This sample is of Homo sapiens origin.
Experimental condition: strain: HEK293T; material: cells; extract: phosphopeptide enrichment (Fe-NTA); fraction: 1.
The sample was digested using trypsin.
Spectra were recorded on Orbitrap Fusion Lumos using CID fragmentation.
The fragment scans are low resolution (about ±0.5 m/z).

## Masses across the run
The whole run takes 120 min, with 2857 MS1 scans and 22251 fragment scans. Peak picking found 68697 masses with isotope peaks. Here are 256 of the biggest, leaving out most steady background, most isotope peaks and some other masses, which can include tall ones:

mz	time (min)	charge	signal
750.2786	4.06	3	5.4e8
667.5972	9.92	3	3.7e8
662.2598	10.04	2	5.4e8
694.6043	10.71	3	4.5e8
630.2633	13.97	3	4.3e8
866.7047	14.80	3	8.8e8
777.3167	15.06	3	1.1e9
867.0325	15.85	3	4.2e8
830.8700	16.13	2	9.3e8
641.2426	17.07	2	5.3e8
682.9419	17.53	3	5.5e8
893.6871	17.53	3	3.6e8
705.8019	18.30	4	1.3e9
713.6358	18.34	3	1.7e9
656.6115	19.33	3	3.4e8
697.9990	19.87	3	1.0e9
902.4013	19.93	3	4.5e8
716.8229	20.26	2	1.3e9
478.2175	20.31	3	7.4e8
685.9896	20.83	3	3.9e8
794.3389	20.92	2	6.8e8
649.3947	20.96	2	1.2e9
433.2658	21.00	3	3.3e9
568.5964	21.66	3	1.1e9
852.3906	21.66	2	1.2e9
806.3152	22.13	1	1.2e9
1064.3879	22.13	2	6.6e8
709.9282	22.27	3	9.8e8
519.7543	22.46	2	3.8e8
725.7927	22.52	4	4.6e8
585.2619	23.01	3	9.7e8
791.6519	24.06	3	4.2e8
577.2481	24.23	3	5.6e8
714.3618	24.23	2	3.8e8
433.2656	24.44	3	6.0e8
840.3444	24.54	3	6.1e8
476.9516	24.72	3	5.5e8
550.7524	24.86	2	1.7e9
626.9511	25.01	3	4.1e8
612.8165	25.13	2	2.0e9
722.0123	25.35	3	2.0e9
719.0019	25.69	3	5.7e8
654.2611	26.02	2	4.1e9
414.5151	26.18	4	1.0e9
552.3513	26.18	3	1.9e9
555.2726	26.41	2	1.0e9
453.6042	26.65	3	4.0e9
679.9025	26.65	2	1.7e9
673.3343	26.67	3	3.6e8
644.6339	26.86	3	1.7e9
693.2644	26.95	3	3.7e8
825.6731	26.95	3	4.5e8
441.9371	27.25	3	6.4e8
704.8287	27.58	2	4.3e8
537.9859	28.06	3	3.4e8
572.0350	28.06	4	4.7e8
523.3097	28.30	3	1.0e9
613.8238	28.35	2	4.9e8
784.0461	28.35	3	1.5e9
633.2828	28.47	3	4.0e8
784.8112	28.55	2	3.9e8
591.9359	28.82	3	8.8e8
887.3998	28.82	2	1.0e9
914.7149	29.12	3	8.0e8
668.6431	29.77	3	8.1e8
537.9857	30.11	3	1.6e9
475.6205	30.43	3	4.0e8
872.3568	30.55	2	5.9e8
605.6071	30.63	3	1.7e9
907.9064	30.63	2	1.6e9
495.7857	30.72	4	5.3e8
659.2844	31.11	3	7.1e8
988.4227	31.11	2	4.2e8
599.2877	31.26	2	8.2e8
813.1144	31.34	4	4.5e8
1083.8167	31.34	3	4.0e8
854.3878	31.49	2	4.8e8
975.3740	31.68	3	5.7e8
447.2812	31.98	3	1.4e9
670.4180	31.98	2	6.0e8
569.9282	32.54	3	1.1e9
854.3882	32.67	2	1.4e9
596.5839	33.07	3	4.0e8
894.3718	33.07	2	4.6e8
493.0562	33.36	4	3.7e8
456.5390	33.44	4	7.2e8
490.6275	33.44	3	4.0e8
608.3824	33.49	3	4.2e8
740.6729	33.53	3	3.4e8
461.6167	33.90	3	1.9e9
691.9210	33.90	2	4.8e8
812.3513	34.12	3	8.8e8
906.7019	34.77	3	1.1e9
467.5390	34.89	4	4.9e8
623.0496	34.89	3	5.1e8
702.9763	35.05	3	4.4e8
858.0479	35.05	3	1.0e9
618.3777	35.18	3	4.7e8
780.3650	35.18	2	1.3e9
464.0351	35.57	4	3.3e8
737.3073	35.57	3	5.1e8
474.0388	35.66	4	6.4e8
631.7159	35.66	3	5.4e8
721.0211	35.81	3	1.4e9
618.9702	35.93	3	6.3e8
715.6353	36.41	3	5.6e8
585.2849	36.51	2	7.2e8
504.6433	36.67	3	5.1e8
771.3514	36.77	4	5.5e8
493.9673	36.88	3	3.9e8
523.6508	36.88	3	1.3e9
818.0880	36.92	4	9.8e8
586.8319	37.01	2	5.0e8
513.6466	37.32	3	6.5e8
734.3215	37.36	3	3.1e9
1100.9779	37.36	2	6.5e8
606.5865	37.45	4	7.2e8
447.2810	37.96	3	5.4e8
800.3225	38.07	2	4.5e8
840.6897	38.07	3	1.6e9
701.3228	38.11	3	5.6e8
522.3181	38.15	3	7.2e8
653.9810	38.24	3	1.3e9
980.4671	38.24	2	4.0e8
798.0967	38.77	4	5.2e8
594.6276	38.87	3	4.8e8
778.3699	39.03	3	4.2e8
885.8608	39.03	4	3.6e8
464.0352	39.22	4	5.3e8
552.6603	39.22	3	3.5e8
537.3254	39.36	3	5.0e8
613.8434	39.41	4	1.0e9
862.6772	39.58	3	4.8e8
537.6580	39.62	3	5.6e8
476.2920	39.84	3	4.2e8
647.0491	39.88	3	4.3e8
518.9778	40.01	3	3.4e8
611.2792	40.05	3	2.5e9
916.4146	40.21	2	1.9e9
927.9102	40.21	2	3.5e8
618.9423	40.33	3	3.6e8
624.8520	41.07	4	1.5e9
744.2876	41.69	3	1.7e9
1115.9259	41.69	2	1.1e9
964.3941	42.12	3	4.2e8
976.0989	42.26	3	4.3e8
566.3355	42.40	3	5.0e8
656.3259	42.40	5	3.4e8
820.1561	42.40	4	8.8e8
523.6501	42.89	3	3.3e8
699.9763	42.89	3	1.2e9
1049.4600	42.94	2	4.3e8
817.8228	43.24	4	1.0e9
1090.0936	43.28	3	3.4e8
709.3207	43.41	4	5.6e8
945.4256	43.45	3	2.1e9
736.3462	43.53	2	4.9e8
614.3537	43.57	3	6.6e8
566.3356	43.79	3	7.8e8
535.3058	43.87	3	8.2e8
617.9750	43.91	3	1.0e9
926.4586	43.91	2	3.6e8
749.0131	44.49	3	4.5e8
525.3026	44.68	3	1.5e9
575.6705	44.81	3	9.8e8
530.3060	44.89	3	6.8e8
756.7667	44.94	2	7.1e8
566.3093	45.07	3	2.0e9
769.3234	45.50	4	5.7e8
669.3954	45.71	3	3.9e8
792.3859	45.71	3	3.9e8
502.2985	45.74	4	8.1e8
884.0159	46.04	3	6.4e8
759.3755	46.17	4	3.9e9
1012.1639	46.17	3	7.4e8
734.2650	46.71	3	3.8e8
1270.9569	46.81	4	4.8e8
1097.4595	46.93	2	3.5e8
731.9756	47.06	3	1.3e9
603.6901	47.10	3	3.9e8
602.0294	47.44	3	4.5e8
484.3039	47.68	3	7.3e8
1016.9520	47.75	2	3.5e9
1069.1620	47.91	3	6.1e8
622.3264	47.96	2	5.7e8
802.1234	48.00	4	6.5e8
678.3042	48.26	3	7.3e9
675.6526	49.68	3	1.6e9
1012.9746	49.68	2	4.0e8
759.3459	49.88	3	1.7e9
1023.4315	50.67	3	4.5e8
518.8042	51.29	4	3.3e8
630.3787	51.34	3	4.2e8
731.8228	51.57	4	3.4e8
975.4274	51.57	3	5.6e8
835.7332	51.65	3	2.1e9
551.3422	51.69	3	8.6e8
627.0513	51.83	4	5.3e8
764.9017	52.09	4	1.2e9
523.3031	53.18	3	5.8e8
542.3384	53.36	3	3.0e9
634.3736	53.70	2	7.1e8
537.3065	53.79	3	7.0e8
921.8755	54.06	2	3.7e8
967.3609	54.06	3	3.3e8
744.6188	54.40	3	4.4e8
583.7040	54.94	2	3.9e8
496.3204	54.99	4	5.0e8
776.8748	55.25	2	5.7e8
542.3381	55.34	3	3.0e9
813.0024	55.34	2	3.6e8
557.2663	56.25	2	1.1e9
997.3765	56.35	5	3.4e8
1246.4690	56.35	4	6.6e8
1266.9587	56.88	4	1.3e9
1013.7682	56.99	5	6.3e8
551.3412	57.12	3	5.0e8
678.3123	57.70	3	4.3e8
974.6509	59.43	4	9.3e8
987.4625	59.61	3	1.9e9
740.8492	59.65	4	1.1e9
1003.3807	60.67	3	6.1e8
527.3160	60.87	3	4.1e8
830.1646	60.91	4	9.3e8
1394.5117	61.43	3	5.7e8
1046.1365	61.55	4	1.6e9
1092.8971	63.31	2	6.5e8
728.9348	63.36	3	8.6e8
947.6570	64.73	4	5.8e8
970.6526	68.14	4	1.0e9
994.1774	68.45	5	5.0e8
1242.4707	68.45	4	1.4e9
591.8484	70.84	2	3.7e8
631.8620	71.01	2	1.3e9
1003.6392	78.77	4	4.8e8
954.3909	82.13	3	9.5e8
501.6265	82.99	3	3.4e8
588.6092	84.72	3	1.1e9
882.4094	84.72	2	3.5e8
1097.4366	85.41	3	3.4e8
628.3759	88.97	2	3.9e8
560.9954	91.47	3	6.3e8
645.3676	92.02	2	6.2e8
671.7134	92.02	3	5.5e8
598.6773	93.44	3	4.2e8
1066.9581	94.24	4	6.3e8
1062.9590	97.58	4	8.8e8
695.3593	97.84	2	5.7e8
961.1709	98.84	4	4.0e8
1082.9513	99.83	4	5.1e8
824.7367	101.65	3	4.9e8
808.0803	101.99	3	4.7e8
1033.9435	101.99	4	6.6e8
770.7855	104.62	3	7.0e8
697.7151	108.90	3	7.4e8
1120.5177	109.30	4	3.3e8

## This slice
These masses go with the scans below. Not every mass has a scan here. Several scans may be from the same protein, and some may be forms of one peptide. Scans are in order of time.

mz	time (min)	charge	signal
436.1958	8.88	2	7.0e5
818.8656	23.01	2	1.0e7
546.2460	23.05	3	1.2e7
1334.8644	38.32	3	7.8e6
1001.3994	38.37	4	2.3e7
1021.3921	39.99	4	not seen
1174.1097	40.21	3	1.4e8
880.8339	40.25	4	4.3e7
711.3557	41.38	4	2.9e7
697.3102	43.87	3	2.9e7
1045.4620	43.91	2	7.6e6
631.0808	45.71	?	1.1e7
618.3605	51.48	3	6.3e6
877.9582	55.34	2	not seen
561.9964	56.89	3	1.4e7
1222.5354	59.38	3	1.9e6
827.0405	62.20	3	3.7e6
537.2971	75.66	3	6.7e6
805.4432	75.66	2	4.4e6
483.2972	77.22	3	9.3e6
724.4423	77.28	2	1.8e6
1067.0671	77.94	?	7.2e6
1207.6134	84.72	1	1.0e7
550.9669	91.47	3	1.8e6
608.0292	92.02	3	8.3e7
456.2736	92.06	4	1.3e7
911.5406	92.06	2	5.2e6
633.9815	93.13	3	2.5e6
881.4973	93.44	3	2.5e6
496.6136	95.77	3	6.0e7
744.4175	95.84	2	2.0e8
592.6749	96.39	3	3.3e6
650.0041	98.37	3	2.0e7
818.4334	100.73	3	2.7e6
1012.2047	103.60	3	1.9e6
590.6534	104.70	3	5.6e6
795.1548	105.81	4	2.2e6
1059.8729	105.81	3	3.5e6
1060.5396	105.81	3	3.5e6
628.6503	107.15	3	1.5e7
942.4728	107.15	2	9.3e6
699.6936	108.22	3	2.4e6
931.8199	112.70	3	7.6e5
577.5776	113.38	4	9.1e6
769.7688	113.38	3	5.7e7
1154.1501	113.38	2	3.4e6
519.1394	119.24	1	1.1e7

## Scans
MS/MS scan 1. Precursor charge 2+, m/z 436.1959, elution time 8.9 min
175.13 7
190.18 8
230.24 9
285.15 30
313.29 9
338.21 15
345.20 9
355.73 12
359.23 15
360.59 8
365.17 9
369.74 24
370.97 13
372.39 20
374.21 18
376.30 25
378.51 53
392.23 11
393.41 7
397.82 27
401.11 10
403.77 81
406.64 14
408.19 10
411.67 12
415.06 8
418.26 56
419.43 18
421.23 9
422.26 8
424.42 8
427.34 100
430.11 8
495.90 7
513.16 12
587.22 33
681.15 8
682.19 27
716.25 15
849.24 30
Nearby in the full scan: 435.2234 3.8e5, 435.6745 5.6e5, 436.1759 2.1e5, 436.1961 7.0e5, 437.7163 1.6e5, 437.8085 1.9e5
Possible peptides: no reliable match

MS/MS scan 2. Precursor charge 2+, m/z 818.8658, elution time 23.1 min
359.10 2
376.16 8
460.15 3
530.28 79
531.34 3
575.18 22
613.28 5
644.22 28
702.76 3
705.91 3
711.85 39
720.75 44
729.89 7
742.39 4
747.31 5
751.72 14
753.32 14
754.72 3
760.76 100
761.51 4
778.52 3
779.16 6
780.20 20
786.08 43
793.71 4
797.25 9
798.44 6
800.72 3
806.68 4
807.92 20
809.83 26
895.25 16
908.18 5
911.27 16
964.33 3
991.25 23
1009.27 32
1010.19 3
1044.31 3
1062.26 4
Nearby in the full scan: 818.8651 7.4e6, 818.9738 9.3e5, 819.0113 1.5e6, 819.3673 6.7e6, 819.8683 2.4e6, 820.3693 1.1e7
Possible peptides:
1. (+229.16)-ETDS(+79.97)PST(+79.97)PGK(+229.16) (confidence 0.65)
2. (+229.16)-ETDS(+79.97)PS(+79.97)TPGK(+229.16) (confidence 0.35)
These differ only in where the modification sits.
Identified fragments (best match): [(530.28, "y3"), (1009.27, "b7-H3PO4"), (644.22, "b4-H3PO4"), (809.83, "precursor-H2O++"), (575.18, "b3"), (780.20, "y5-H2O"), (895.25, "y6"), (797.25, "y6-H3PO4"), (376.16, "y1"), (613.28, "y4-H3PO4"), (908.18, "b6-H2O"), (1062.26, "y7"), (742.39, "b4"), (964.33, "y7-H3PO4"), (1010.19, "b7-H3PO4 isotope"), (531.34, "y3 isotope"), (460.15, "b2"), (1044.31, "y7-H2O")]

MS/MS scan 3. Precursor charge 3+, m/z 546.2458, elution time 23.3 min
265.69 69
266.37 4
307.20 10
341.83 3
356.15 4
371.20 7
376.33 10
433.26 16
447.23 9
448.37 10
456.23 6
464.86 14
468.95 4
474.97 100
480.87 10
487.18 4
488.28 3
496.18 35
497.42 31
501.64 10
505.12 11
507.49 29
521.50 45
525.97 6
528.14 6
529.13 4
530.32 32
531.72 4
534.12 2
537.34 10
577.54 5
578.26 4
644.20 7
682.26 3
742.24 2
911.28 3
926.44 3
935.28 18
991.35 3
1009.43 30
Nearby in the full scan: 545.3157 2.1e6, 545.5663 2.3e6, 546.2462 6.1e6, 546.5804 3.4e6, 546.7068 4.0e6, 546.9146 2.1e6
Possible peptides:
1. (+229.16)-ETDS(+79.97)PST(+79.97)PGK(+229.16) (confidence 0.85)
2. (+229.16)-ET(+79.97)DSPST(+79.97)PGK(+229.16) (confidence 0.05)
These differ only in where the modification sits.
Identified fragments (best match): [(265.69, "y3++"), (530.32, "y3"), (1009.43, "b7-H3PO4"), (433.26, "y2"), (505.12, "b7-H3PO4++"), (307.20, "y4-H3PO4++"), (448.37, "y6++"), (376.33, "y1"), (644.20, "b4-H3PO4"), (371.20, "b5-H3PO4++"), (531.72, "y7++"), (356.15, "y4++"), (926.44, "b6"), (742.24, "b4")]

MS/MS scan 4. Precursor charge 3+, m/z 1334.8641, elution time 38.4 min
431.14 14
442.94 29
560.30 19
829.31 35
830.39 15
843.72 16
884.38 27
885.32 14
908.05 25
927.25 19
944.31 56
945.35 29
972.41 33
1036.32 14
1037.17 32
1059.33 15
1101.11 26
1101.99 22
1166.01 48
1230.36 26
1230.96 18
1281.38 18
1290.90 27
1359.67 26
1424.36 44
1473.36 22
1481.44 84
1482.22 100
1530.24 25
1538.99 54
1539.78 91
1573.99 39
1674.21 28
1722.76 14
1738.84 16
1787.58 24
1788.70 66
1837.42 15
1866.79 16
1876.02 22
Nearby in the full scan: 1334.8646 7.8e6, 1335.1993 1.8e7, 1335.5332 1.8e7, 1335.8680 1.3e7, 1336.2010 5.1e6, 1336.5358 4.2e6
Possible peptides:
1. (+229.16)-TPQRGDEEGLGGEEEEEEEEEEEDDS(+79.97)AEEGGAAR (confidence 0.90)
Identified fragments: [(1481.44, "b24++"), (944.31, "y10-H3PO4"), (1538.99, "b25++"), (829.31, "y9-H3PO4"), (972.41, "b16++"), (945.35, "y10-H3PO4 isotope"), (442.94, "b6++"), (884.38, "b6"), (1101.11, "b18++"), (1230.36, "b20++"), (927.25, "y9"), (560.30, "y6"), (1059.33, "y11-H3PO4"), (830.39, "y9-H3PO4 isotope"), (1036.32, "b17++"), (431.14, "y5"), (885.32, "b6 isotope")]

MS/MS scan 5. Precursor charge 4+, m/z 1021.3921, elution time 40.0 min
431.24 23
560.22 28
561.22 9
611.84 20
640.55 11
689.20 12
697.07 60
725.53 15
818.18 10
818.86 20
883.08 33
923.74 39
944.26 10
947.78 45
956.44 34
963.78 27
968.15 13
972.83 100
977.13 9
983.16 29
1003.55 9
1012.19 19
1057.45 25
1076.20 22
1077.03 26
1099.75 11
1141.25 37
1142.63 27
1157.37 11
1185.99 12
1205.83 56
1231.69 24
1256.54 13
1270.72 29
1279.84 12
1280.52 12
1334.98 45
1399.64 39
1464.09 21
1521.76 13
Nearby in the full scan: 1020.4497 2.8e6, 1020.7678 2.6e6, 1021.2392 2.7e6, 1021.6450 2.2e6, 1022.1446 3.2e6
Relative to scan 4, this peptide measures about 79.97 Da heavier. The peaks in common include scan 4's y5 and y6. Shifted by that mass, divided by the ion's charge: that scan's b16++ to 1012.19, b18++ to 1141.25.
Possible peptides:
1. (+229.16)-T(+79.97)PQRGDEEGLGGEEEEEEEEEEEDDS(+79.97)AEEGGAAR (confidence 0.99)
Identified fragments: [(697.07, "b10++"), (1205.83, "b19++"), (947.78, "b15++"), (1334.98, "b21++"), (1141.25, "b18++"), (883.08, "b14++"), (560.22, "y6"), (431.24, "y5"), (818.86, "b13++"), (611.84, "b8++"), (1012.19, "b16++"), (725.53, "b11++"), (689.20, "y7"), (640.55, "b9++"), (1157.37, "y11"), (944.26, "y10-H3PO4"), (561.22, "y6 isotope")]

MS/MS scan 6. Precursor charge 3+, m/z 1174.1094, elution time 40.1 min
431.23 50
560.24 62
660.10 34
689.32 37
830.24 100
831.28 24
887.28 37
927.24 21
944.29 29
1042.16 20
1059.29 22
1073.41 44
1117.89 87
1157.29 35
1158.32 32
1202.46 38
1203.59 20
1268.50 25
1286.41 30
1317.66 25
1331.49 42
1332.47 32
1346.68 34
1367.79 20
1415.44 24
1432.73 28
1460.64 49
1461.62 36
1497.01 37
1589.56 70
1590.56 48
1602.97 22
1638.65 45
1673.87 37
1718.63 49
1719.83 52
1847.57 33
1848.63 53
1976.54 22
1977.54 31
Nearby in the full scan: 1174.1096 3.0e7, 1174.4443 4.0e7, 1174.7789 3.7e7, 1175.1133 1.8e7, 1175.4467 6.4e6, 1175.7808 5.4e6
Against scan 4, the neutral mass is about 482.26 Da lighter. The peaks in common include scan 4's y5, y6 and y9.
Possible peptides:
1. (+229.16)-GDEEGLGGEEEEEEEEEEEDDS(+79.97)AEEGGAAR (confidence 0.99)
Identified fragments: [(830.24, "b6"), (1117.89, "b18++"), (1589.56, "b13"), (560.24, "y6"), (1719.83, "b14 isotope"), (431.23, "y5"), (1460.64, "b12"), (1718.63, "b14"), (1590.56, "b13 isotope"), (1073.41, "b9"), (1331.49, "b11"), (1202.46, "b10"), (1673.87, "b29++"), (887.28, "b7"), (689.32, "y7"), (1497.01, "b25-H3PO4++"), (1461.62, "b12 isotope"), (1157.29, "y11"), (660.10, "b4"), (1847.57, "b15"), (1332.47, "b11 isotope"), (1158.32, "y11 isotope"), (1977.54, "b16 isotope"), (1286.41, "y12"), (944.29, "b8 or y10-H3PO4"), (1268.50, "y23-H3PO4++ or y12-H2O"), (1317.66, "y23++"), (831.28, "b6 isotope"), (1415.44, "y13"), (1602.97, "b27++"), (1976.54, "b16"), (1059.29, "y11-H3PO4"), (927.24, "y9"), (1042.16, "y10"), (1203.59, "b10 isotope"), (1367.79, "b23-H3PO4++")]

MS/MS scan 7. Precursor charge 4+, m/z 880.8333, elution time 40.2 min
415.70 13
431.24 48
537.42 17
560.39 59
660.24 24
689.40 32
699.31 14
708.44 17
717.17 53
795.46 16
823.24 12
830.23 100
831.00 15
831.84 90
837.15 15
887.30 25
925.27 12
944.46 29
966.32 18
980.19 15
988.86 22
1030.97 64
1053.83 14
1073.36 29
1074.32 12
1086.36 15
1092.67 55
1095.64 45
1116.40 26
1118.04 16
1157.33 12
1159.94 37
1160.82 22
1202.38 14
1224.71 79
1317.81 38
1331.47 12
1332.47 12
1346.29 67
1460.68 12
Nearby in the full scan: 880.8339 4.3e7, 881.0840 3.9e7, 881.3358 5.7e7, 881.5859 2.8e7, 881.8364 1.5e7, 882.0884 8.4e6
Same neutral mass as scan 6, at another charge and at about the same time. The peaks in common include that scan's b11, b12, b18++, y5, y6, y7, y11 and y23++.
Possible peptides:
1. (+229.16)-GDEEGLGGEEEEEEEEEEEDDS(+79.97)AEEGGAAR (confidence 0.99)
Identified fragments: [(830.23, "b6"), (1224.71, "y21++"), (1346.29, "y24++"), (1030.97, "y18++"), (560.39, "y6"), (717.17, "b5"), (431.24, "y5"), (1095.64, "y19++"), (1317.81, "y23++"), (1159.94, "y20++"), (689.40, "y7"), (944.46, "b8"), (1073.36, "b9"), (887.30, "b7"), (660.24, "b4"), (988.86, "b16++"), (966.32, "y17++"), (537.42, "b9++"), (708.44, "y13++"), (795.46, "b13++"), (1118.04, "b18++"), (837.15, "y15++"), (1086.36, "y19-H2O++"), (699.31, "b5-H2O"), (1053.83, "b17++"), (1202.38, "b10"), (1331.47, "b11"), (1157.33, "y11"), (1332.47, "b11 isotope"), (1460.68, "b12"), (1074.32, "b9 isotope")]

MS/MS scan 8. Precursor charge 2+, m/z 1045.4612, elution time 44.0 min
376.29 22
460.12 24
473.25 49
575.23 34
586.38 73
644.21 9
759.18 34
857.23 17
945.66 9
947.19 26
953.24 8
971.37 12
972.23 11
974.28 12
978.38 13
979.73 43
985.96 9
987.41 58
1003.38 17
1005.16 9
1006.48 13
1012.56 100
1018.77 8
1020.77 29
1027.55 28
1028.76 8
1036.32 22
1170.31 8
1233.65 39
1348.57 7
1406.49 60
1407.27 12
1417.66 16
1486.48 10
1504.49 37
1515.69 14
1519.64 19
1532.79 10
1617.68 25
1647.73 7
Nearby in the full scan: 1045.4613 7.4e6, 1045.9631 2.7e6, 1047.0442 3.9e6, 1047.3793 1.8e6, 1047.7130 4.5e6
Possible peptides:
1. (+229.16)-DDDS(+79.97)DTETSNDLPK(+229.16) (confidence 0.98)
Identified fragments: [(586.38, "y3"), (1406.49, "b11-H3PO4"), (473.25, "y2"), (1233.65, "y9"), (1504.49, "b11"), (759.18, "b5-H3PO4"), (575.23, "b3"), (1617.68, "b12"), (460.12, "b2"), (1036.32, "precursor-H2O++"), (376.29, "y1"), (1519.64, "b12-H3PO4"), (857.23, "b5"), (1417.66, "y11-H3PO4"), (1515.69, "y11"), (1486.48, "b11-H2O"), (1532.79, "y12-H3PO4"), (644.21, "b4-H3PO4"), (1170.31, "b8-H2O"), (1348.57, "y10"), (1647.73, "y13-H3PO4")]

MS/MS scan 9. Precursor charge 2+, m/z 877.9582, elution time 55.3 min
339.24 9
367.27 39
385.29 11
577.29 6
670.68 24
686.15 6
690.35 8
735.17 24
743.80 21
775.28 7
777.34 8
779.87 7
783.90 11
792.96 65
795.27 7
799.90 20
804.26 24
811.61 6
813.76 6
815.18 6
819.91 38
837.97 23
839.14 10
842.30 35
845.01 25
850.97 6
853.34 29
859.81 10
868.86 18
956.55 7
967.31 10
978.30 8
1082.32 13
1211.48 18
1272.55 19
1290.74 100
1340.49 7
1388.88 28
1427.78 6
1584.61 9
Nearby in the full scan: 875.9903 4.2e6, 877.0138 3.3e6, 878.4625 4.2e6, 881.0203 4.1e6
Possible peptides:
1. (+229.16)-HPLLSSGGPQS(+79.97)PLR (confidence 0.65)
2. (+229.16)-HPLLSS(+79.97)GGPQSPLR (confidence 0.30)
These differ only in where the modification sits.
Identified fragments (best match): [(1290.74, "y13-H3PO4"), (367.27, "b1"), (1388.88, "y13"), (1272.55, "b11-H3PO4"), (868.86, "precursor-H2O++"), (385.29, "y3"), (967.31, "y10-H3PO4"), (339.24, "a1"), (690.35, "b4"), (978.30, "y9"), (777.34, "y6"), (577.29, "b3")]

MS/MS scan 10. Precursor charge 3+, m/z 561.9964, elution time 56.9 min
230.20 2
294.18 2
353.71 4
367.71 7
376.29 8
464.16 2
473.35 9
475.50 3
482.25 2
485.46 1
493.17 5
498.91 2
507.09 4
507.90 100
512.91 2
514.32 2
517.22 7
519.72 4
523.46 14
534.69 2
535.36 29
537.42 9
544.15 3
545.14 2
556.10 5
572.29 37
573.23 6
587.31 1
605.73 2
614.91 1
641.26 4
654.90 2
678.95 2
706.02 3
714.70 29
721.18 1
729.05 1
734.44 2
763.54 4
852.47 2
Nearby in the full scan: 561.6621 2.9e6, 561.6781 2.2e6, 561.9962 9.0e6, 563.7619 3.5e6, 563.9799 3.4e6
Possible peptides:
1. (+229.16)-K(+229.16)FPNS(+79.97)PVK(+229.16) (confidence 0.99)
Identified fragments: [(507.90, "b5-H3PO4++"), (572.29, "y3"), (473.35, "b4++"), (376.29, "y1"), (367.71, "b2++"), (573.23, "y3 isotope"), (641.26, "y4-H3PO4"), (734.44, "b2"), (294.18, "b1++"), (852.47, "y6-H3PO4")]

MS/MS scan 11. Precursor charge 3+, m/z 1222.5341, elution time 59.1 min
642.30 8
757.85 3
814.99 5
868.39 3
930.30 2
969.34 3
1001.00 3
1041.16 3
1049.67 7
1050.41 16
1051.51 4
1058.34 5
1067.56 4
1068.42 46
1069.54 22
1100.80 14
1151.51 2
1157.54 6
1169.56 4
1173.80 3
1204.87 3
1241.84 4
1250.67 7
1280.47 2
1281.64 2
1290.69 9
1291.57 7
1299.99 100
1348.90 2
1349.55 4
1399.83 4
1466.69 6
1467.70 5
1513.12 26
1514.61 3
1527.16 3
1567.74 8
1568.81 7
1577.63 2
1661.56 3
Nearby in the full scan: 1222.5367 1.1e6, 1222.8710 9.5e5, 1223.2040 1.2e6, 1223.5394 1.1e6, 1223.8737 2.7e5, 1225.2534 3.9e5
Possible peptides:
1. (+229.16)-DPAEPETVPDGETPEDENPTEEGADNSS(+79.97)AK(+229.16) (confidence 0.55)
2. (+229.16)-DPAEPETVPDGETPEDENPTEEGADNS(+79.97)SAK(+229.16) (confidence 0.45)
These differ only in where the modification sits.
Identified fragments (best match): [(1299.99, "y22++ or y23-H3PO4++"), (1068.42, "b8"), (1513.12, "y26++"), (1069.54, "b8 isotope"), (1050.41, "b8-H2O or y17++"), (1100.80, "y18++"), (1290.69, "y22-H2O++"), (1567.74, "b13"), (642.30, "b4"), (1250.67, "y22-H3PO4++"), (1568.81, "b13 isotope"), (1466.69, "b12"), (1467.70, "b12 isotope"), (1058.34, "y8"), (1067.56, "b18-H2O++"), (1399.83, "y24++"), (1169.56, "y9-H2O"), (757.85, "y12++"), (868.39, "b6"), (1001.00, "y17-H3PO4++"), (1514.61, "y12"), (969.34, "b7"), (930.30, "y6"), (1348.90, "y23++"), (1280.47, "b10")]

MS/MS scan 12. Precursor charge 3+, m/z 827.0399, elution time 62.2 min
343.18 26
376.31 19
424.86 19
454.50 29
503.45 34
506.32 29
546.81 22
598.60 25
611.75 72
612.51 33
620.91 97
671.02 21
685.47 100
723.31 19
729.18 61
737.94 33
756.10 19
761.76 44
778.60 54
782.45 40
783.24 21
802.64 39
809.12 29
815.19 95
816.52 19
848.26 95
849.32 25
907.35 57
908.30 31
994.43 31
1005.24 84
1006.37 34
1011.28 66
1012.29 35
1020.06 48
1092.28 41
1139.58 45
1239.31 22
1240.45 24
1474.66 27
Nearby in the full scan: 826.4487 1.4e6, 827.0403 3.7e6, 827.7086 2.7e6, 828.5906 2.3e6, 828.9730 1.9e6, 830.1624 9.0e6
Possible peptides:
1. (+229.16)-TPEQYYQTFSPSSSHS(+79.97)PAR (confidence 0.75)
2. (+229.16)-TPEQYYQTFSPSSS(+79.97)HSPAR (confidence 0.15)
3. (+229.16)-TPEQYYQTFSPSS(+79.97)SHSPAR (confidence 0.05)
These differ only in where the modification sits.
Identified fragments (best match): [(685.47, "b9-H2O++ or b4"), (848.26, "b5"), (1005.24, "y9"), (1011.28, "b6"), (1020.06, "b16-H3PO4++"), (1139.58, "b7"), (1092.28, "y10"), (1012.29, "b6 isotope"), (1006.37, "y9 isotope"), (503.45, "y9++"), (737.94, "b10++"), (506.32, "b6++"), (454.50, "y8++ or y9-H3PO4++"), (1474.66, "b10"), (343.18, "y3"), (849.32, "b5 isotope"), (1240.45, "b8"), (1239.31, "y11"), (546.81, "y10++"), (671.02, "y12++"), (424.86, "b5++"), (816.52, "y14++"), (723.31, "y7-H3PO4")]

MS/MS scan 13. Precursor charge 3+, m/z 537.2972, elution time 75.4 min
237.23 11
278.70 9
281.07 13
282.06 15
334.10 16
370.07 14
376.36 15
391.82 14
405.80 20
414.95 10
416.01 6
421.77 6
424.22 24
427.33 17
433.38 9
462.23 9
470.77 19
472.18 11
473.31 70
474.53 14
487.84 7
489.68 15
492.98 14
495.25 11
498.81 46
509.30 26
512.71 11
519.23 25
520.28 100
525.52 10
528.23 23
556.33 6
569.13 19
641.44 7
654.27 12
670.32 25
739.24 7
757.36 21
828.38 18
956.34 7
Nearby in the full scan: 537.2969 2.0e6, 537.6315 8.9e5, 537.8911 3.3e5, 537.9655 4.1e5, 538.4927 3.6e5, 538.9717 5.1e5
Possible peptides:
1. (+229.16)-LMPVSAQT(+79.97)PK(+229.16) (confidence 0.99)
Identified fragments: [(520.28, "y7++ or b8-H3PO4++"), (473.31, "y2"), (670.32, "b4"), (757.36, "b5"), (405.80, "b6-H2O++"), (470.77, "y6++"), (828.38, "b6"), (427.33, "y5++"), (376.36, "y1"), (391.82, "y4++"), (654.27, "y3"), (237.23, "y2++"), (414.95, "b6++"), (278.70, "y3-H3PO4++"), (956.34, "b7"), (556.33, "y3-H3PO4"), (421.77, "y6-H3PO4++")]

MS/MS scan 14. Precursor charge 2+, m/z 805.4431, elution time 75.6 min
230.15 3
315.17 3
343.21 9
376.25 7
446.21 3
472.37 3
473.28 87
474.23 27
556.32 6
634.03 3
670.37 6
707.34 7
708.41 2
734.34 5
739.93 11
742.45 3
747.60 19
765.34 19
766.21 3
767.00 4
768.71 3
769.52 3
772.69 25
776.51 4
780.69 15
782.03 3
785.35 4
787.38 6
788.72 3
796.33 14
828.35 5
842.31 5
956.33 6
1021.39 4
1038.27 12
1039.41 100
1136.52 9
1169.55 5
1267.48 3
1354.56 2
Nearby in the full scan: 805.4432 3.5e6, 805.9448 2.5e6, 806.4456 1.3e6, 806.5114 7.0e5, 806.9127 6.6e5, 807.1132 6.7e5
Same neutral mass as scan 13, at another charge and at about the same time. The peaks in common include scan 13's b4, b6, y1 and y2.
Possible peptides:
1. (+229.16)-LMPVSAQT(+79.97)PK(+229.16) (confidence 0.99)
Identified fragments: [(1039.41, "y7"), (473.28, "y2"), (474.23, "b2"), (765.34, "y4-NH3"), (796.33, "precursor-H2O++"), (343.21, "b1"), (1136.52, "y8"), (376.25, "y1"), (670.37, "b4"), (556.32, "y3-H3PO4"), (1169.55, "y9-H3PO4"), (842.31, "y6-H3PO4"), (828.35, "b6"), (1021.39, "y7-H2O"), (315.17, "a1"), (766.21, "y4-NH3 isotope"), (446.21, "a2"), (1267.48, "y9")]

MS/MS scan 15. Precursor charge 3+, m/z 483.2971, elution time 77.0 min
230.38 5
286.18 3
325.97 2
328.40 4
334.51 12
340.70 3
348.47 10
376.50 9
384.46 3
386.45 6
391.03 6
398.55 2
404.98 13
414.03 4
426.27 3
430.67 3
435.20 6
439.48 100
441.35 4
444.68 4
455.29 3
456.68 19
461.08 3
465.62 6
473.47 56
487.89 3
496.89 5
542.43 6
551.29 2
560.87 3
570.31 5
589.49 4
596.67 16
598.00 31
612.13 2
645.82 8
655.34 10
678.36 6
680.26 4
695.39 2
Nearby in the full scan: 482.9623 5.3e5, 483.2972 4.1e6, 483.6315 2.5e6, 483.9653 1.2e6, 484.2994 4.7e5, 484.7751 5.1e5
Possible peptides:
1. (+229.16)-RIPVLS(+79.97)PK(+229.16) (confidence 0.99)
Identified fragments: [(439.48, "b6-H3PO4++"), (473.47, "y2"), (596.67, "b3"), (404.98, "b5++"), (348.47, "b4++"), (376.50, "y1"), (386.45, "b1"), (542.43, "y3-H3PO4"), (328.40, "y4-H3PO4++"), (487.89, "b7-H3PO4++")]

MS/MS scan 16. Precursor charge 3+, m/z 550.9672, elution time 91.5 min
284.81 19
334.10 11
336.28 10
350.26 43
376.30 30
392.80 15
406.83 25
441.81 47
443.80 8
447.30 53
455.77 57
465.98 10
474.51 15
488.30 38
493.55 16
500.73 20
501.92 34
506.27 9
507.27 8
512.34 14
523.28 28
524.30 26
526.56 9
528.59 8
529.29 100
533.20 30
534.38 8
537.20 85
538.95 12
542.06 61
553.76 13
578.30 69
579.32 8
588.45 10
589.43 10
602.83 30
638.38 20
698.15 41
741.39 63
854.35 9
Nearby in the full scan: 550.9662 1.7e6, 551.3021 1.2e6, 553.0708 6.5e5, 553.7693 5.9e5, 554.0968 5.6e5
Possible peptides:
1. (+229.16)-RIS(+79.97)MLYMAK(+229.16) (confidence 0.99)
Identified fragments: [(537.20, "b6++"), (578.30, "y3"), (741.39, "y4"), (455.77, "b5++"), (447.30, "y2"), (350.26, "b4-H3PO4++"), (488.30, "b6-H3PO4++"), (602.83, "b7++"), (376.30, "y1"), (406.83, "b5-H3PO4++"), (638.38, "b8++ or a3"), (284.81, "b3-H3PO4++"), (493.55, "y6++"), (553.76, "b7-H3PO4++"), (854.35, "y5"), (579.32, "y3 isotope")]

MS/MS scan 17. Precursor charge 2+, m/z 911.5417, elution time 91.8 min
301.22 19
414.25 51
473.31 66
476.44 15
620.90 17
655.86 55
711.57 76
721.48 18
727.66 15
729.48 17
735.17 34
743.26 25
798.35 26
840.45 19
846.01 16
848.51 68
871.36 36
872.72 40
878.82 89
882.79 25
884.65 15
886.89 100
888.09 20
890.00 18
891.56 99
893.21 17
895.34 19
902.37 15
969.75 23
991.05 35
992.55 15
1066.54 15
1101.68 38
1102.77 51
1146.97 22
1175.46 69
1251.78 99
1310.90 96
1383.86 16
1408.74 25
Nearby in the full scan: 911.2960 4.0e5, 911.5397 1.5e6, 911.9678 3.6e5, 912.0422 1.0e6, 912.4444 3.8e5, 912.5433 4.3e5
Possible peptides:
1. (+229.16)-ALPPLPRPPT(+79.97)PK(+229.16) (confidence 0.90)
Identified fragments: [(1251.78, "b10-H3PO4"), (1310.90, "y10-H3PO4"), (848.51, "y5"), (473.31, "y2"), (655.86, "y10-H3PO4++"), (414.25, "b2"), (1101.68, "y7"), (1408.74, "y10"), (301.22, "b1"), (721.48, "b5"), (902.37, "precursor-H2O++")]

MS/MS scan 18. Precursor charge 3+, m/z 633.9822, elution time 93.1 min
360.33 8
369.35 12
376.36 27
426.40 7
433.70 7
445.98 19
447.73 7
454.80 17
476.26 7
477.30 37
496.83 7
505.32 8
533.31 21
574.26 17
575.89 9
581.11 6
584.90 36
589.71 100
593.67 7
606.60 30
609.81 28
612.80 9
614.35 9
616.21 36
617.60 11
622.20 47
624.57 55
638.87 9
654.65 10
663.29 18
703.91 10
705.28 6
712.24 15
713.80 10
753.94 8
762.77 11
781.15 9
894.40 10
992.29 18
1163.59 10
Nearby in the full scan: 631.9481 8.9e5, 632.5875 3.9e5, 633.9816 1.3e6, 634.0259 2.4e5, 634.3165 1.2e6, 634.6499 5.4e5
Possible peptides:
1. (+229.16)-GDFS(+79.97)YIGNLM(+15.99)TK(+229.16) (confidence 0.99)
Identified fragments: [(589.71, "b9-H3PO4++"), (624.57, "y3"), (477.30, "y2"), (376.36, "y1"), (533.31, "b8-H3PO4++"), (445.98, "y6-H2O++"), (992.29, "b6"), (663.29, "b10-H3PO4++"), (454.80, "y6++"), (712.24, "b10++"), (369.35, "y4++"), (762.77, "b11++"), (894.40, "b6-H3PO4"), (1163.59, "b8"), (713.80, "b11-H3PO4++"), (638.87, "b9++"), (753.94, "b11-H2O++"), (447.73, "b6-H3PO4++"), (476.26, "b7-H3PO4++"), (496.83, "b6++"), (426.40, "y5++")]

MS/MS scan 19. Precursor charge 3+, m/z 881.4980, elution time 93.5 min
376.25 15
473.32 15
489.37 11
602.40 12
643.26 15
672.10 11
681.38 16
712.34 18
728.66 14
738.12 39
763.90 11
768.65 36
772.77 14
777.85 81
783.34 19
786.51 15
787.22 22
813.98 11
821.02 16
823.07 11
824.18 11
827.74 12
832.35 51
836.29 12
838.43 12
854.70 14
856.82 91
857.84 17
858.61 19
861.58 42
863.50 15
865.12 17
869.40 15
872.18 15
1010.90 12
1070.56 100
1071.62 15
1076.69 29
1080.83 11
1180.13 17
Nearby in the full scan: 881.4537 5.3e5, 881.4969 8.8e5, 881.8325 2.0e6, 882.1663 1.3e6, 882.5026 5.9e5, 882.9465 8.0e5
Possible peptides:
1. (+229.16)-RQSHLLLQSS(+79.97)IPDQQLLK(+229.16) (confidence 0.55)
2. (+229.16)-RQSHLLLQS(+79.97)SIPDQQLLK(+229.16) (confidence 0.35)
3. (+229.16)-RQS(+79.97)HLLLQSSIPDQQLLK(+229.16) (confidence 0.05)
These differ only in where the modification sits.
Identified fragments (best match): [(1070.56, "y7"), (777.85, "b11-H2O++"), (738.12, "b11-H3PO4++"), (787.22, "b11++"), (783.34, "y11++"), (858.61, "y5"), (376.25, "y1"), (1071.62, "y7 isotope"), (786.51, "b12-H3PO4++"), (602.40, "y3"), (489.37, "y2")]

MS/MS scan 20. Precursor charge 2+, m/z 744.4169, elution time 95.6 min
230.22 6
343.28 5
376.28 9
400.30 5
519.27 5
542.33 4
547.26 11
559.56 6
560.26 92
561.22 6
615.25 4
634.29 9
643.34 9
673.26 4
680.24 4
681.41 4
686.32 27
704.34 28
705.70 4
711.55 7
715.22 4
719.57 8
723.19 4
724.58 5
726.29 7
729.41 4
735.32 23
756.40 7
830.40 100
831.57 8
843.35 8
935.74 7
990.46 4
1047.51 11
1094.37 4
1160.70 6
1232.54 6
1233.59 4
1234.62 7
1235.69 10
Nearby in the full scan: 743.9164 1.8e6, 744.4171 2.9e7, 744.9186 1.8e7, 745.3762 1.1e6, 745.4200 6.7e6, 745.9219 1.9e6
Possible peptides:
1. (+229.16)-LGFSLT(+79.97)PSK(+229.16) (confidence 0.95)
Identified fragments: [(830.40, "b6-H3PO4"), (560.26, "y3"), (735.32, "precursor-H2O++"), (547.26, "b3"), (1047.51, "y8-H3PO4"), (643.34, "y4-H3PO4"), (634.29, "b4"), (376.28, "y1"), (843.35, "y6-H3PO4"), (831.57, "b6-H3PO4 isotope"), (756.40, "y5-H3PO4"), (561.22, "y3 isotope"), (343.28, "b1"), (519.27, "a3"), (400.30, "b2"), (542.33, "y3-H2O"), (990.46, "y7-H3PO4"), (723.19, "y4-H2O"), (729.41, "b5-H2O")]

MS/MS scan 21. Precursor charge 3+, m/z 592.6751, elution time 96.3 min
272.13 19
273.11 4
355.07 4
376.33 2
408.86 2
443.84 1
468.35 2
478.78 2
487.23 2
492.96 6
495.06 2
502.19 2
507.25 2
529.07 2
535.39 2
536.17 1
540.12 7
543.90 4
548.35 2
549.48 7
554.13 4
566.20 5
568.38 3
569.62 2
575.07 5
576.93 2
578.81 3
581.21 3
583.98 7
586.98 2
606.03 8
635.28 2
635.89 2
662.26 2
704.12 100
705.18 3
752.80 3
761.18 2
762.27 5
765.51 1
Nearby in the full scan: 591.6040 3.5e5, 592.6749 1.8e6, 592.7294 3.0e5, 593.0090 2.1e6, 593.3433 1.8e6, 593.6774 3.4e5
Possible peptides:
1. (+229.16)-RPYLGPALLLT(+79.97)PR (confidence 0.99)
Identified fragments: [(704.12, "b11-H3PO4++"), (272.13, "y2"), (606.03, "b9++"), (549.48, "b8++"), (492.96, "b7++"), (355.07, "y3-H3PO4"), (408.86, "b5++")]

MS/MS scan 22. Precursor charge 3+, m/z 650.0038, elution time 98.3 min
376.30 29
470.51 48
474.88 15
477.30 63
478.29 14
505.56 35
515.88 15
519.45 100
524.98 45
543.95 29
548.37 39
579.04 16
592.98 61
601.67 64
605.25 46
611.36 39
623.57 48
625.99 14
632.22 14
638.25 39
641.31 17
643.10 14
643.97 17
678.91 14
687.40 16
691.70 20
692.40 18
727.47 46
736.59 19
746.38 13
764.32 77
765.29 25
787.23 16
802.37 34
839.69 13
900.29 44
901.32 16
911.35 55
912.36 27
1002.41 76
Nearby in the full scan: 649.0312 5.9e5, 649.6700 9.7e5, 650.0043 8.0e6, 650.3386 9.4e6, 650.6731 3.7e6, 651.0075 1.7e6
Possible peptides:
1. (+229.16)-SVS(+79.97)GFLHFDTATK(+229.16) (confidence 0.60)
2. (+229.16)-S(+79.97)VSGFLHFDTATK(+229.16) (confidence 0.40)
These differ only in where the modification sits.
Identified fragments (best match): [(519.45, "b7++"), (764.32, "y5"), (477.30, "y2"), (592.98, "b8++"), (911.35, "y6"), (470.51, "b7-H3PO4++"), (524.98, "y7++"), (900.29, "b6"), (548.37, "y3"), (802.37, "b6-H3PO4"), (376.30, "y1"), (543.95, "b8-H3PO4++"), (912.36, "y6 isotope"), (765.29, "y5 isotope"), (736.59, "b11++"), (643.97, "precursor-H2O+++"), (641.31, "b9-H2O++"), (901.32, "b6 isotope"), (687.40, "b11-H3PO4++"), (787.23, "b5"), (515.88, "y7-H2O++"), (478.29, "y2 isotope"), (746.38, "y5-H2O")]

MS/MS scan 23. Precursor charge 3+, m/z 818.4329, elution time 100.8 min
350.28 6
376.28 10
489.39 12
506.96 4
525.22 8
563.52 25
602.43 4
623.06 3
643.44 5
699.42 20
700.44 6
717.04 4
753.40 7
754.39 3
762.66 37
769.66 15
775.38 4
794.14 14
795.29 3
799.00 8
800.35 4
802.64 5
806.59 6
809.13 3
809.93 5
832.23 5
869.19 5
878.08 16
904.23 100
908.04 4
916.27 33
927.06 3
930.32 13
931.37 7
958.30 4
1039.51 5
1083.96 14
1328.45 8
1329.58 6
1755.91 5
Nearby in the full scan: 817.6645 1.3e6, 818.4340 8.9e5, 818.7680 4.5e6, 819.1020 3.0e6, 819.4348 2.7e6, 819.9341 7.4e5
Possible peptides: none found

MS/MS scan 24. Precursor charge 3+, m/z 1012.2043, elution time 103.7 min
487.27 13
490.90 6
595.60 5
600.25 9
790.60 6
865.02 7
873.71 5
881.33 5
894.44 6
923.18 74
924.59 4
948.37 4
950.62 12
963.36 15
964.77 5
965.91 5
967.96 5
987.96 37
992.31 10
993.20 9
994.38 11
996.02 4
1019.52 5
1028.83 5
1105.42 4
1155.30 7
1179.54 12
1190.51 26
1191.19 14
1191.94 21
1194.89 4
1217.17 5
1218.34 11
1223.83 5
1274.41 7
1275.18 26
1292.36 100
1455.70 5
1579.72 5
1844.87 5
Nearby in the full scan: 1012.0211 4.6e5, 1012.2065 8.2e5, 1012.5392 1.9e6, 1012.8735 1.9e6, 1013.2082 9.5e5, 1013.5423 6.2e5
Possible peptides:
1. (+229.16)-HVEVSQAPLPPAPAYLSS(+79.97)PLALPSQR (confidence 0.80)
2. (+229.16)-HVEVSQAPLPPAPAYLS(+79.97)SPLALPSQR (confidence 0.10)
These differ only in where the modification sits.
Identified fragments (best match): [(923.18, "y17++"), (1190.51, "b9"), (963.36, "b7-NH3"), (487.27, "y4"), (950.62, "b16++"), (994.38, "b17++"), (1218.34, "b21++"), (600.25, "y5"), (894.44, "b15++"), (790.60, "y14++"), (490.90, "b7++"), (1579.72, "y14"), (1455.70, "b12"), (1844.87, "y17"), (1028.83, "b18-H3PO4++")]

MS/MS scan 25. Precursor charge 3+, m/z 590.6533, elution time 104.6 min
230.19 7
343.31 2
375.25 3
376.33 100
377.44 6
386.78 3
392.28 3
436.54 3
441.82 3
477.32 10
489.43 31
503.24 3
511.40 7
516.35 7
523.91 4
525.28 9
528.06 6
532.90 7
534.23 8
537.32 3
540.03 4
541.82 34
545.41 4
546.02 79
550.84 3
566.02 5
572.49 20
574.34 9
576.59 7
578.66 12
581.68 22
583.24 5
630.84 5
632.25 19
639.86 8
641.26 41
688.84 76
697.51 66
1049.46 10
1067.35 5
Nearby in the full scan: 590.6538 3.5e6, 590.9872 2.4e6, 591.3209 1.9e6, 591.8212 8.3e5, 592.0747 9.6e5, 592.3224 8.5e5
Possible peptides:
1. (+229.16)-FFTS(+79.97)STSLTLK(+229.16) (confidence 0.30)
2. (+229.16)-FFTSS(+79.97)TSLTLK(+229.16) (confidence 0.30)
3. (+229.16)-FFT(+79.97)SSTSLTLK(+229.16) (confidence 0.20)
4. (+229.16)-FFTSSTS(+79.97)LTLK(+229.16) (confidence 0.10)
These differ only in where the modification sits.
Identified fragments (best match): [(376.33, "y1"), (697.51, "y10++"), (641.26, "b9++"), (541.82, "b8-H3PO4++"), (489.43, "y2"), (581.68, "b8-H2O++"), (572.49, "y3-H2O"), (632.25, "b9-H2O++"), (1049.46, "b7-H2O"), (525.28, "b7-H2O++"), (534.23, "b7++"), (1067.35, "b7"), (441.82, "b6-H3PO4++"), (386.78, "y5-H2O++")]

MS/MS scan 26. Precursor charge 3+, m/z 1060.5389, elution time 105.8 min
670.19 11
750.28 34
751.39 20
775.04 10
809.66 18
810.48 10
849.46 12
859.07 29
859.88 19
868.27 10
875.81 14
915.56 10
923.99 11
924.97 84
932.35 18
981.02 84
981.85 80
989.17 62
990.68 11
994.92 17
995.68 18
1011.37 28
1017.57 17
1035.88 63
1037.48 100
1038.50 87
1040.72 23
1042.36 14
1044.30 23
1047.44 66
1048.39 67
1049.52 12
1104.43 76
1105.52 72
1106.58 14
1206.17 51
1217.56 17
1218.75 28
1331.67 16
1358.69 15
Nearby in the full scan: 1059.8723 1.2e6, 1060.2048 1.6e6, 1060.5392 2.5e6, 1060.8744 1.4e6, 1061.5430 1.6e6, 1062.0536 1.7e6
Possible peptides:
1. (+229.16)-AGWGS(+79.97)PC(+57.02)HLSGESVILLGPTVGTESK(+229.16) selected as M+2 (confidence 0.75)
2. (+229.16)-AGWGSPC(+57.02)HLS(+79.97)GESVILLGPTVGTESK(+229.16) selected as M+2 (confidence 0.10)
3. (+229.16)-AGWGSPC(+57.02)HLSGES(+79.97)VILLGPTVGTESK(+229.16) selected as M+2 (confidence 0.05)
These differ only in where the modification sits.
Identified fragments (best match): [(1037.48, "b17++"), (981.02, "b16++"), (1104.43, "y9"), (1047.44, "y8"), (750.28, "y5"), (751.39, "y5 isotope"), (932.35, "y7-H2O or b16-H3PO4++"), (1217.56, "y10"), (849.46, "y6"), (670.19, "b5-H3PO4"), (868.27, "b14++"), (915.56, "b15-H2O++"), (775.04, "b12++")]

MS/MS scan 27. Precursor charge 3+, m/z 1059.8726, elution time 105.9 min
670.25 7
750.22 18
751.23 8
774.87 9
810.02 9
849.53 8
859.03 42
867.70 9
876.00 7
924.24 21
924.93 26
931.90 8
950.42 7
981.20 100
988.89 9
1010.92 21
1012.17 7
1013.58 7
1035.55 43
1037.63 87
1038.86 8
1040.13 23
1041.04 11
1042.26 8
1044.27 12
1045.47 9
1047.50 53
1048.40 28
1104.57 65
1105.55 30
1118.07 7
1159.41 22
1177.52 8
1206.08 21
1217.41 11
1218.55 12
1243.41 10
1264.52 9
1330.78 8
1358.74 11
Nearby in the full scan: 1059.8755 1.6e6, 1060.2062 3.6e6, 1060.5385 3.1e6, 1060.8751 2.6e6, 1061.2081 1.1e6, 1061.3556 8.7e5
Possible peptides:
1. (+229.16)-AGWGS(+79.97)PC(+57.02)HLSGESVILLGPTVGTESK(+229.16) (confidence 0.90)
2. (+229.16)-AGWGSPC(+57.02)HLS(+79.97)GESVILLGPTVGTESK(+229.16) (confidence 0.05)
These differ only in where the modification sits.
Identified fragments (best match): [(981.20, "b16++"), (1037.63, "b17++"), (1104.57, "y9"), (1047.50, "y8"), (859.03, "b14-H2O++"), (1105.55, "y9 isotope"), (1048.40, "y8 isotope"), (924.24, "b15++"), (750.22, "y5 or b5-H2O"), (1217.41, "y10"), (1243.41, "b22++"), (988.89, "b17-H3PO4++"), (774.87, "b12++"), (867.70, "b14++"), (1264.52, "b10-H3PO4"), (1330.78, "y11"), (931.90, "b16-H3PO4++"), (1177.52, "b9-H3PO4"), (849.53, "y6"), (670.25, "b5-H3PO4"), (950.42, "y7")]

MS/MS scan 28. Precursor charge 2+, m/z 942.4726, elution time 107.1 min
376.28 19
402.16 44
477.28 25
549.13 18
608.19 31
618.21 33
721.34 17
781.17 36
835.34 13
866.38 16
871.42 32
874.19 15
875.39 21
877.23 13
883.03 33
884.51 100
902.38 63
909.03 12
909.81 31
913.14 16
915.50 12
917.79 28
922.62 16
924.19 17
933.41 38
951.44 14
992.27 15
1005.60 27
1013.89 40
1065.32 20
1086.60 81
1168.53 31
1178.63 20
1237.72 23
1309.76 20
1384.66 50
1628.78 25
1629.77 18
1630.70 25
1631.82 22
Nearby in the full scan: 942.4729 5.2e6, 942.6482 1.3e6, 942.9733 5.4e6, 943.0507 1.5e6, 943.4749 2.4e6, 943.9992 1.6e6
Relative to scan 18, this peptide measures about 15.99 Da lighter. Shared peaks include scan 18's b6, y1 and y2. Moved by the same mass: scan 18's y3 to 608.19.
Possible peptides:
1. (+229.16)-GDFS(+79.97)YIGNLMTK(+229.16) (confidence 0.99)
Identified fragments: [(1384.66, "y10-H3PO4"), (402.16, "b2"), (933.41, "precursor-H2O++"), (618.21, "b4-H3PO4"), (608.19, "y3"), (1168.53, "y8"), (1005.60, "y7"), (477.28, "y2"), (1237.72, "y9-H3PO4"), (875.39, "y6-NH3"), (1178.63, "b9-H3PO4"), (376.28, "y1"), (549.13, "b3"), (721.34, "y4"), (992.27, "b6"), (951.44, "b7-H3PO4"), (835.34, "y5")]

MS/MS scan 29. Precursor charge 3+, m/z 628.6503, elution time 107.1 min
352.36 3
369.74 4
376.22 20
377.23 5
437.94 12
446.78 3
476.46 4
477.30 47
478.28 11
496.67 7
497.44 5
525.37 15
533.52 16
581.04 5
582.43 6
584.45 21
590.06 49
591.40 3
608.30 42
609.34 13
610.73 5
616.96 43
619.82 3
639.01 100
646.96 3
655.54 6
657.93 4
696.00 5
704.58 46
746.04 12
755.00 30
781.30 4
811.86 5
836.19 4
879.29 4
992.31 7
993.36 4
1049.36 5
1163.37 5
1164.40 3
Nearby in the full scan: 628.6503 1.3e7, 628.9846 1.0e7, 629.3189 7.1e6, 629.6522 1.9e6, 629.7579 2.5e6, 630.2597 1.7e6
The same neutral mass as scan 28, at another charge and at about the same time. Shared peaks include scan 28's b6, y1, y2 and y3.
Possible peptides:
1. (+229.16)-GDFS(+79.97)YIGNLMTK(+229.16) (confidence 0.99)
Identified fragments: [(639.01, "b9++"), (590.06, "b9-H3PO4++"), (477.30, "y2"), (704.58, "b10++"), (608.30, "y3"), (755.00, "b11++"), (376.22, "y1"), (533.52, "b8-H3PO4++"), (525.37, "b7++"), (609.34, "y3 isotope"), (746.04, "b11-H2O++"), (437.94, "y6-H2O++"), (478.28, "y2 isotope"), (496.67, "b6++"), (992.31, "b6"), (582.43, "b8++"), (1163.37, "b8"), (1049.36, "b7"), (377.23, "y1 isotope"), (993.36, "b6 isotope"), (781.30, "b5-H3PO4"), (879.29, "b5"), (619.82, "y9-H3PO4++"), (1164.40, "b8 isotope"), (446.78, "y6++")]

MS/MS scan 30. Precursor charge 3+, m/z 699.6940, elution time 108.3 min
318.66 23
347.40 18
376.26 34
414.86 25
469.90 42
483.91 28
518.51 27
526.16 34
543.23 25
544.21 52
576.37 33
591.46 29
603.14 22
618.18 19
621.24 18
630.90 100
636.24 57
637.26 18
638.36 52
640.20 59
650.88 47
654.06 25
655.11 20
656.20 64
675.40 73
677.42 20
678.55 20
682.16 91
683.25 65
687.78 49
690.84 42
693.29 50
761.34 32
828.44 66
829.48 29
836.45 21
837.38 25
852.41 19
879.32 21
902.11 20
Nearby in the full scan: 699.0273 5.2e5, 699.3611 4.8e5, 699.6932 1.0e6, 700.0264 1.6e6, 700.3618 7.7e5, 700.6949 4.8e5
Possible peptides:
1. (+42.01)-AT(+79.97)PLAVNSAASLWGPYK(+229.16) (confidence 0.95)
Identified fragments: [(675.40, "b6 or y4-H2O"), (636.24, "y3"), (693.29, "y4"), (376.26, "y1"), (761.34, "y12++"), (654.06, "b13-H3PO4++"), (318.66, "y3++"), (879.32, "y5"), (902.11, "y15++"), (852.41, "b16-H2O++"), (347.40, "y4++"), (637.26, "y3 isotope")]

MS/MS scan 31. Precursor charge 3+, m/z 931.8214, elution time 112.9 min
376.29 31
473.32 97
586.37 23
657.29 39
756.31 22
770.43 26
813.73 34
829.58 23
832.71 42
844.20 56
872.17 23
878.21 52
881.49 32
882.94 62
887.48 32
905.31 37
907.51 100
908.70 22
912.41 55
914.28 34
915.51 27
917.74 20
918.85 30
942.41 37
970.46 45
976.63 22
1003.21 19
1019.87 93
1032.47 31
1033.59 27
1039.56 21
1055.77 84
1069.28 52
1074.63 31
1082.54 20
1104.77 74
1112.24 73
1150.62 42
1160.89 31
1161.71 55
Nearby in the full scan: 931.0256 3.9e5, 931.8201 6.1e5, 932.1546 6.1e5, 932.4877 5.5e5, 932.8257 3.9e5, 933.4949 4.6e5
Possible peptides:
1. (+229.16)-VGFGS(+79.97)GQPPPYDHLFEVALPK(+229.16) (confidence 0.99)
Identified fragments: [(473.32, "y2"), (1019.87, "b16++ or b17-H3PO4++"), (1055.77, "b18-H3PO4++"), (1104.77, "b18++"), (1112.24, "b19-H3PO4++"), (1069.28, "b17++"), (878.21, "y13++"), (970.46, "b16-H3PO4++"), (657.29, "y4"), (942.41, "b7"), (881.49, "b14++"), (1032.47, "y7"), (1160.89, "b19++ or b20-H3PO4++"), (376.29, "y1"), (586.37, "y3"), (829.58, "y12++"), (756.31, "y5 or b12++"), (1039.56, "b8"), (917.74, "y14-H2O++ or y14-NH3++"), (1082.54, "y18-H3PO4++")]

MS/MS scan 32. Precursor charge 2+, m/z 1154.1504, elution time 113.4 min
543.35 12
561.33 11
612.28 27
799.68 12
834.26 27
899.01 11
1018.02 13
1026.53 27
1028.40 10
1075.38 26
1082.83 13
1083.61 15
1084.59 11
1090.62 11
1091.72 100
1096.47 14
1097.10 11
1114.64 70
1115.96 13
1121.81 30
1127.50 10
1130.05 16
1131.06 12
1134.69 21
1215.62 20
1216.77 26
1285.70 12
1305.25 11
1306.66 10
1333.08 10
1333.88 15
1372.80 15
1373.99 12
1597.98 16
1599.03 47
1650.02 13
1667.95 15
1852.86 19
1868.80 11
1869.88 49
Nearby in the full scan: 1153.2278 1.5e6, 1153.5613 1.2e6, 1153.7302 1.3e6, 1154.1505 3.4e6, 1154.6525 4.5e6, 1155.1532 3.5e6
Possible peptides:
1. (+229.16)-ALES(+79.97)PERPFLAILGGAK(+229.16) (confidence 0.90)
Identified fragments: [(1091.72, "b8-H3PO4"), (834.26, "y14-H3PO4++"), (612.28, "b4-H3PO4"), (1075.38, "b7-NH3"), (1215.62, "y10"), (1597.98, "y13"), (799.68, "y13++"), (543.35, "b3"), (561.33, "y4")]

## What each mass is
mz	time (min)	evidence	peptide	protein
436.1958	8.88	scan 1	unassigned	-
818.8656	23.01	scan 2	(+229.16)-ETDS(+79.97)PST(+79.97)PGK(+229.16) (site uncertain)	RAI1
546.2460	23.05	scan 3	(+229.16)-ETDS(+79.97)PST(+79.97)PGK(+229.16) (site uncertain)	RAI1
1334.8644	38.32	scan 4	(+229.16)-TPQRGDEEGLGGEEEEEEEEEEEDDS(+79.97)AEEGGAAR	KDM2A
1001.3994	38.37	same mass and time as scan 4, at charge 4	(+229.16)-TPQRGDEEGLGGEEEEEEEEEEEDDS(+79.97)AEEGGAAR	KDM2A
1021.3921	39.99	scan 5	(+229.16)-T(+79.97)PQRGDEEGLGGEEEEEEEEEEEDDS(+79.97)AEEGGAAR	KDM2A
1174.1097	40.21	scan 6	(+229.16)-GDEEGLGGEEEEEEEEEEEDDS(+79.97)AEEGGAAR	KDM2A
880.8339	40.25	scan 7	(+229.16)-GDEEGLGGEEEEEEEEEEEDDS(+79.97)AEEGGAAR	KDM2A
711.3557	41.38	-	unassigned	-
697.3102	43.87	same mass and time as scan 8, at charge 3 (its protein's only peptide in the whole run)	(+229.16)-DDDS(+79.97)DTETSNDLPK(+229.16)	ZNF639 (rests on one peptide)
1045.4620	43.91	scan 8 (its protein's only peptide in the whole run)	(+229.16)-DDDS(+79.97)DTETSNDLPK(+229.16)	ZNF639 (rests on one peptide)
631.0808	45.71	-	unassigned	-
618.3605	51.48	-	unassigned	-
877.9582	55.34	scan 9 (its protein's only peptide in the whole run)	(+229.16)-HPLLSSGGPQS(+79.97)PLR (site uncertain)	CAMSAP3 (rests on one peptide)
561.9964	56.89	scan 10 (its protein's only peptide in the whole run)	(+229.16)-K(+229.16)FPNS(+79.97)PVK(+229.16)	TUT4 (rests on one peptide)
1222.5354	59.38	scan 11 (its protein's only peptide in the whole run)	(+229.16)-DPAEPETVPDGETPEDENPTEEGADNSS(+79.97)AK(+229.16) (site uncertain)	RBM19 (rests on one peptide)
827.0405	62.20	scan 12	(+229.16)-TPEQYYQTFSPSSSHS(+79.97)PAR (site uncertain)	RAI1
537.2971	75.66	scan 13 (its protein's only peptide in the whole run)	(+229.16)-LMPVSAQT(+79.97)PK(+229.16)	MPHOSPH8 (rests on one peptide)
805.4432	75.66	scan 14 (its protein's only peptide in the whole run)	(+229.16)-LMPVSAQT(+79.97)PK(+229.16)	MPHOSPH8 (rests on one peptide)
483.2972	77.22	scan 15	(+229.16)-RIPVLS(+79.97)PK(+229.16)	ZC3H14
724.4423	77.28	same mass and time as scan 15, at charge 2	(+229.16)-RIPVLS(+79.97)PK(+229.16)	ZC3H14
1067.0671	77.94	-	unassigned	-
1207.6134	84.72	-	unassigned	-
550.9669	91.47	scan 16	(+229.16)-RIS(+79.97)MLYMAK(+229.16)	SHTN1
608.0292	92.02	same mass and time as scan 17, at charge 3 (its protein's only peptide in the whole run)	(+229.16)-ALPPLPRPPT(+79.97)PK(+229.16)	SIRT6 (rests on one peptide)
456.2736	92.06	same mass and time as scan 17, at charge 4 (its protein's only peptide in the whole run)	(+229.16)-ALPPLPRPPT(+79.97)PK(+229.16)	SIRT6 (rests on one peptide)
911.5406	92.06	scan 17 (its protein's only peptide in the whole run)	(+229.16)-ALPPLPRPPT(+79.97)PK(+229.16)	SIRT6 (rests on one peptide)
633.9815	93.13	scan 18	(+229.16)-GDFS(+79.97)YIGNLM(+15.99)TK(+229.16)	NCAPG
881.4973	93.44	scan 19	(+229.16)-RQSHLLLQSS(+79.97)IPDQQLLK(+229.16) (site uncertain)	SHTN1
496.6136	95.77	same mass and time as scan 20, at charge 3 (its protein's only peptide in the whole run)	(+229.16)-LGFSLT(+79.97)PSK(+229.16)	COIL (rests on one peptide)
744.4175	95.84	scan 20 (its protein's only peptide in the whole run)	(+229.16)-LGFSLT(+79.97)PSK(+229.16)	COIL (rests on one peptide)
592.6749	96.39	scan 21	(+229.16)-RPYLGPALLLT(+79.97)PR	RAI1
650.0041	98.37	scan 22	(+229.16)-SVS(+79.97)GFLHFDTATK(+229.16) (site uncertain)	NUP205
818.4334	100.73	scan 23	unassigned	-
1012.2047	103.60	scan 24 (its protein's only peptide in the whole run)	(+229.16)-HVEVSQAPLPPAPAYLSS(+79.97)PLALPSQR (site uncertain)	IKBKG (rests on one peptide)
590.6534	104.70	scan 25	(+229.16)-FFTS(+79.97)STSLTLK(+229.16) (site uncertain)	NUP88
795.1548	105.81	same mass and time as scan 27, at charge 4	(+229.16)-AGWGS(+79.97)PC(+57.02)HLSGESVILLGPTVGTESK(+229.16) (site uncertain)	RAI1
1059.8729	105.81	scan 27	(+229.16)-AGWGS(+79.97)PC(+57.02)HLSGESVILLGPTVGTESK(+229.16) (site uncertain)	RAI1
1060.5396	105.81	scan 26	(+229.16)-AGWGS(+79.97)PC(+57.02)HLSGESVILLGPTVGTESK(+229.16) selected as M+2 (site uncertain)	RAI1
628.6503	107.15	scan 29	(+229.16)-GDFS(+79.97)YIGNLMTK(+229.16)	NCAPG
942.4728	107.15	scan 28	(+229.16)-GDFS(+79.97)YIGNLMTK(+229.16)	NCAPG
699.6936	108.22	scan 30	(+42.01)-AT(+79.97)PLAVNSAASLWGPYK(+229.16)	NUP205
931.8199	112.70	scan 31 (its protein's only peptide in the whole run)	(+229.16)-VGFGS(+79.97)GQPPPYDHLFEVALPK(+229.16)	TSC1 (rests on one peptide)
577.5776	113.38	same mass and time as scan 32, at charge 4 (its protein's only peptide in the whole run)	(+229.16)-ALES(+79.97)PERPFLAILGGAK(+229.16)	PGK1 (rests on one peptide)
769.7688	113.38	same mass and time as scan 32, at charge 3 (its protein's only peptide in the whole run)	(+229.16)-ALES(+79.97)PERPFLAILGGAK(+229.16)	PGK1 (rests on one peptide)
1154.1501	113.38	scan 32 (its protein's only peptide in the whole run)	(+229.16)-ALES(+79.97)PERPFLAILGGAK(+229.16)	PGK1 (rests on one peptide)
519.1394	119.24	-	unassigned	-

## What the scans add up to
- Scans 2, 3, 12, 21, 26 and 27: 4 peptides of Retinoic acid-induced protein 1 (RAI1, Q7Z5J4). These scans cover residues 330-348, 912-937, 1130-1139 and 1466-1478 of its 1906 residues.
- Scans 4, 5, 6 and 7: 2 peptides of Lysine-specific demethylase 2A (KDM2A, Q9Y2K7). These scans cover residues 844-877 of its 1162 residues.
- Scans 16 and 19: 2 peptides of Shootin-1 (SHTN1, A0MZ66). These scans cover residues 99-107 and 247-264 of its 631 residues.
- Scans 22 and 30: 2 peptides of Nuclear pore complex protein Nup205 (NUP205, Q92621). These scans cover residues 2-18 and 1165-1177 of its 2012 residues.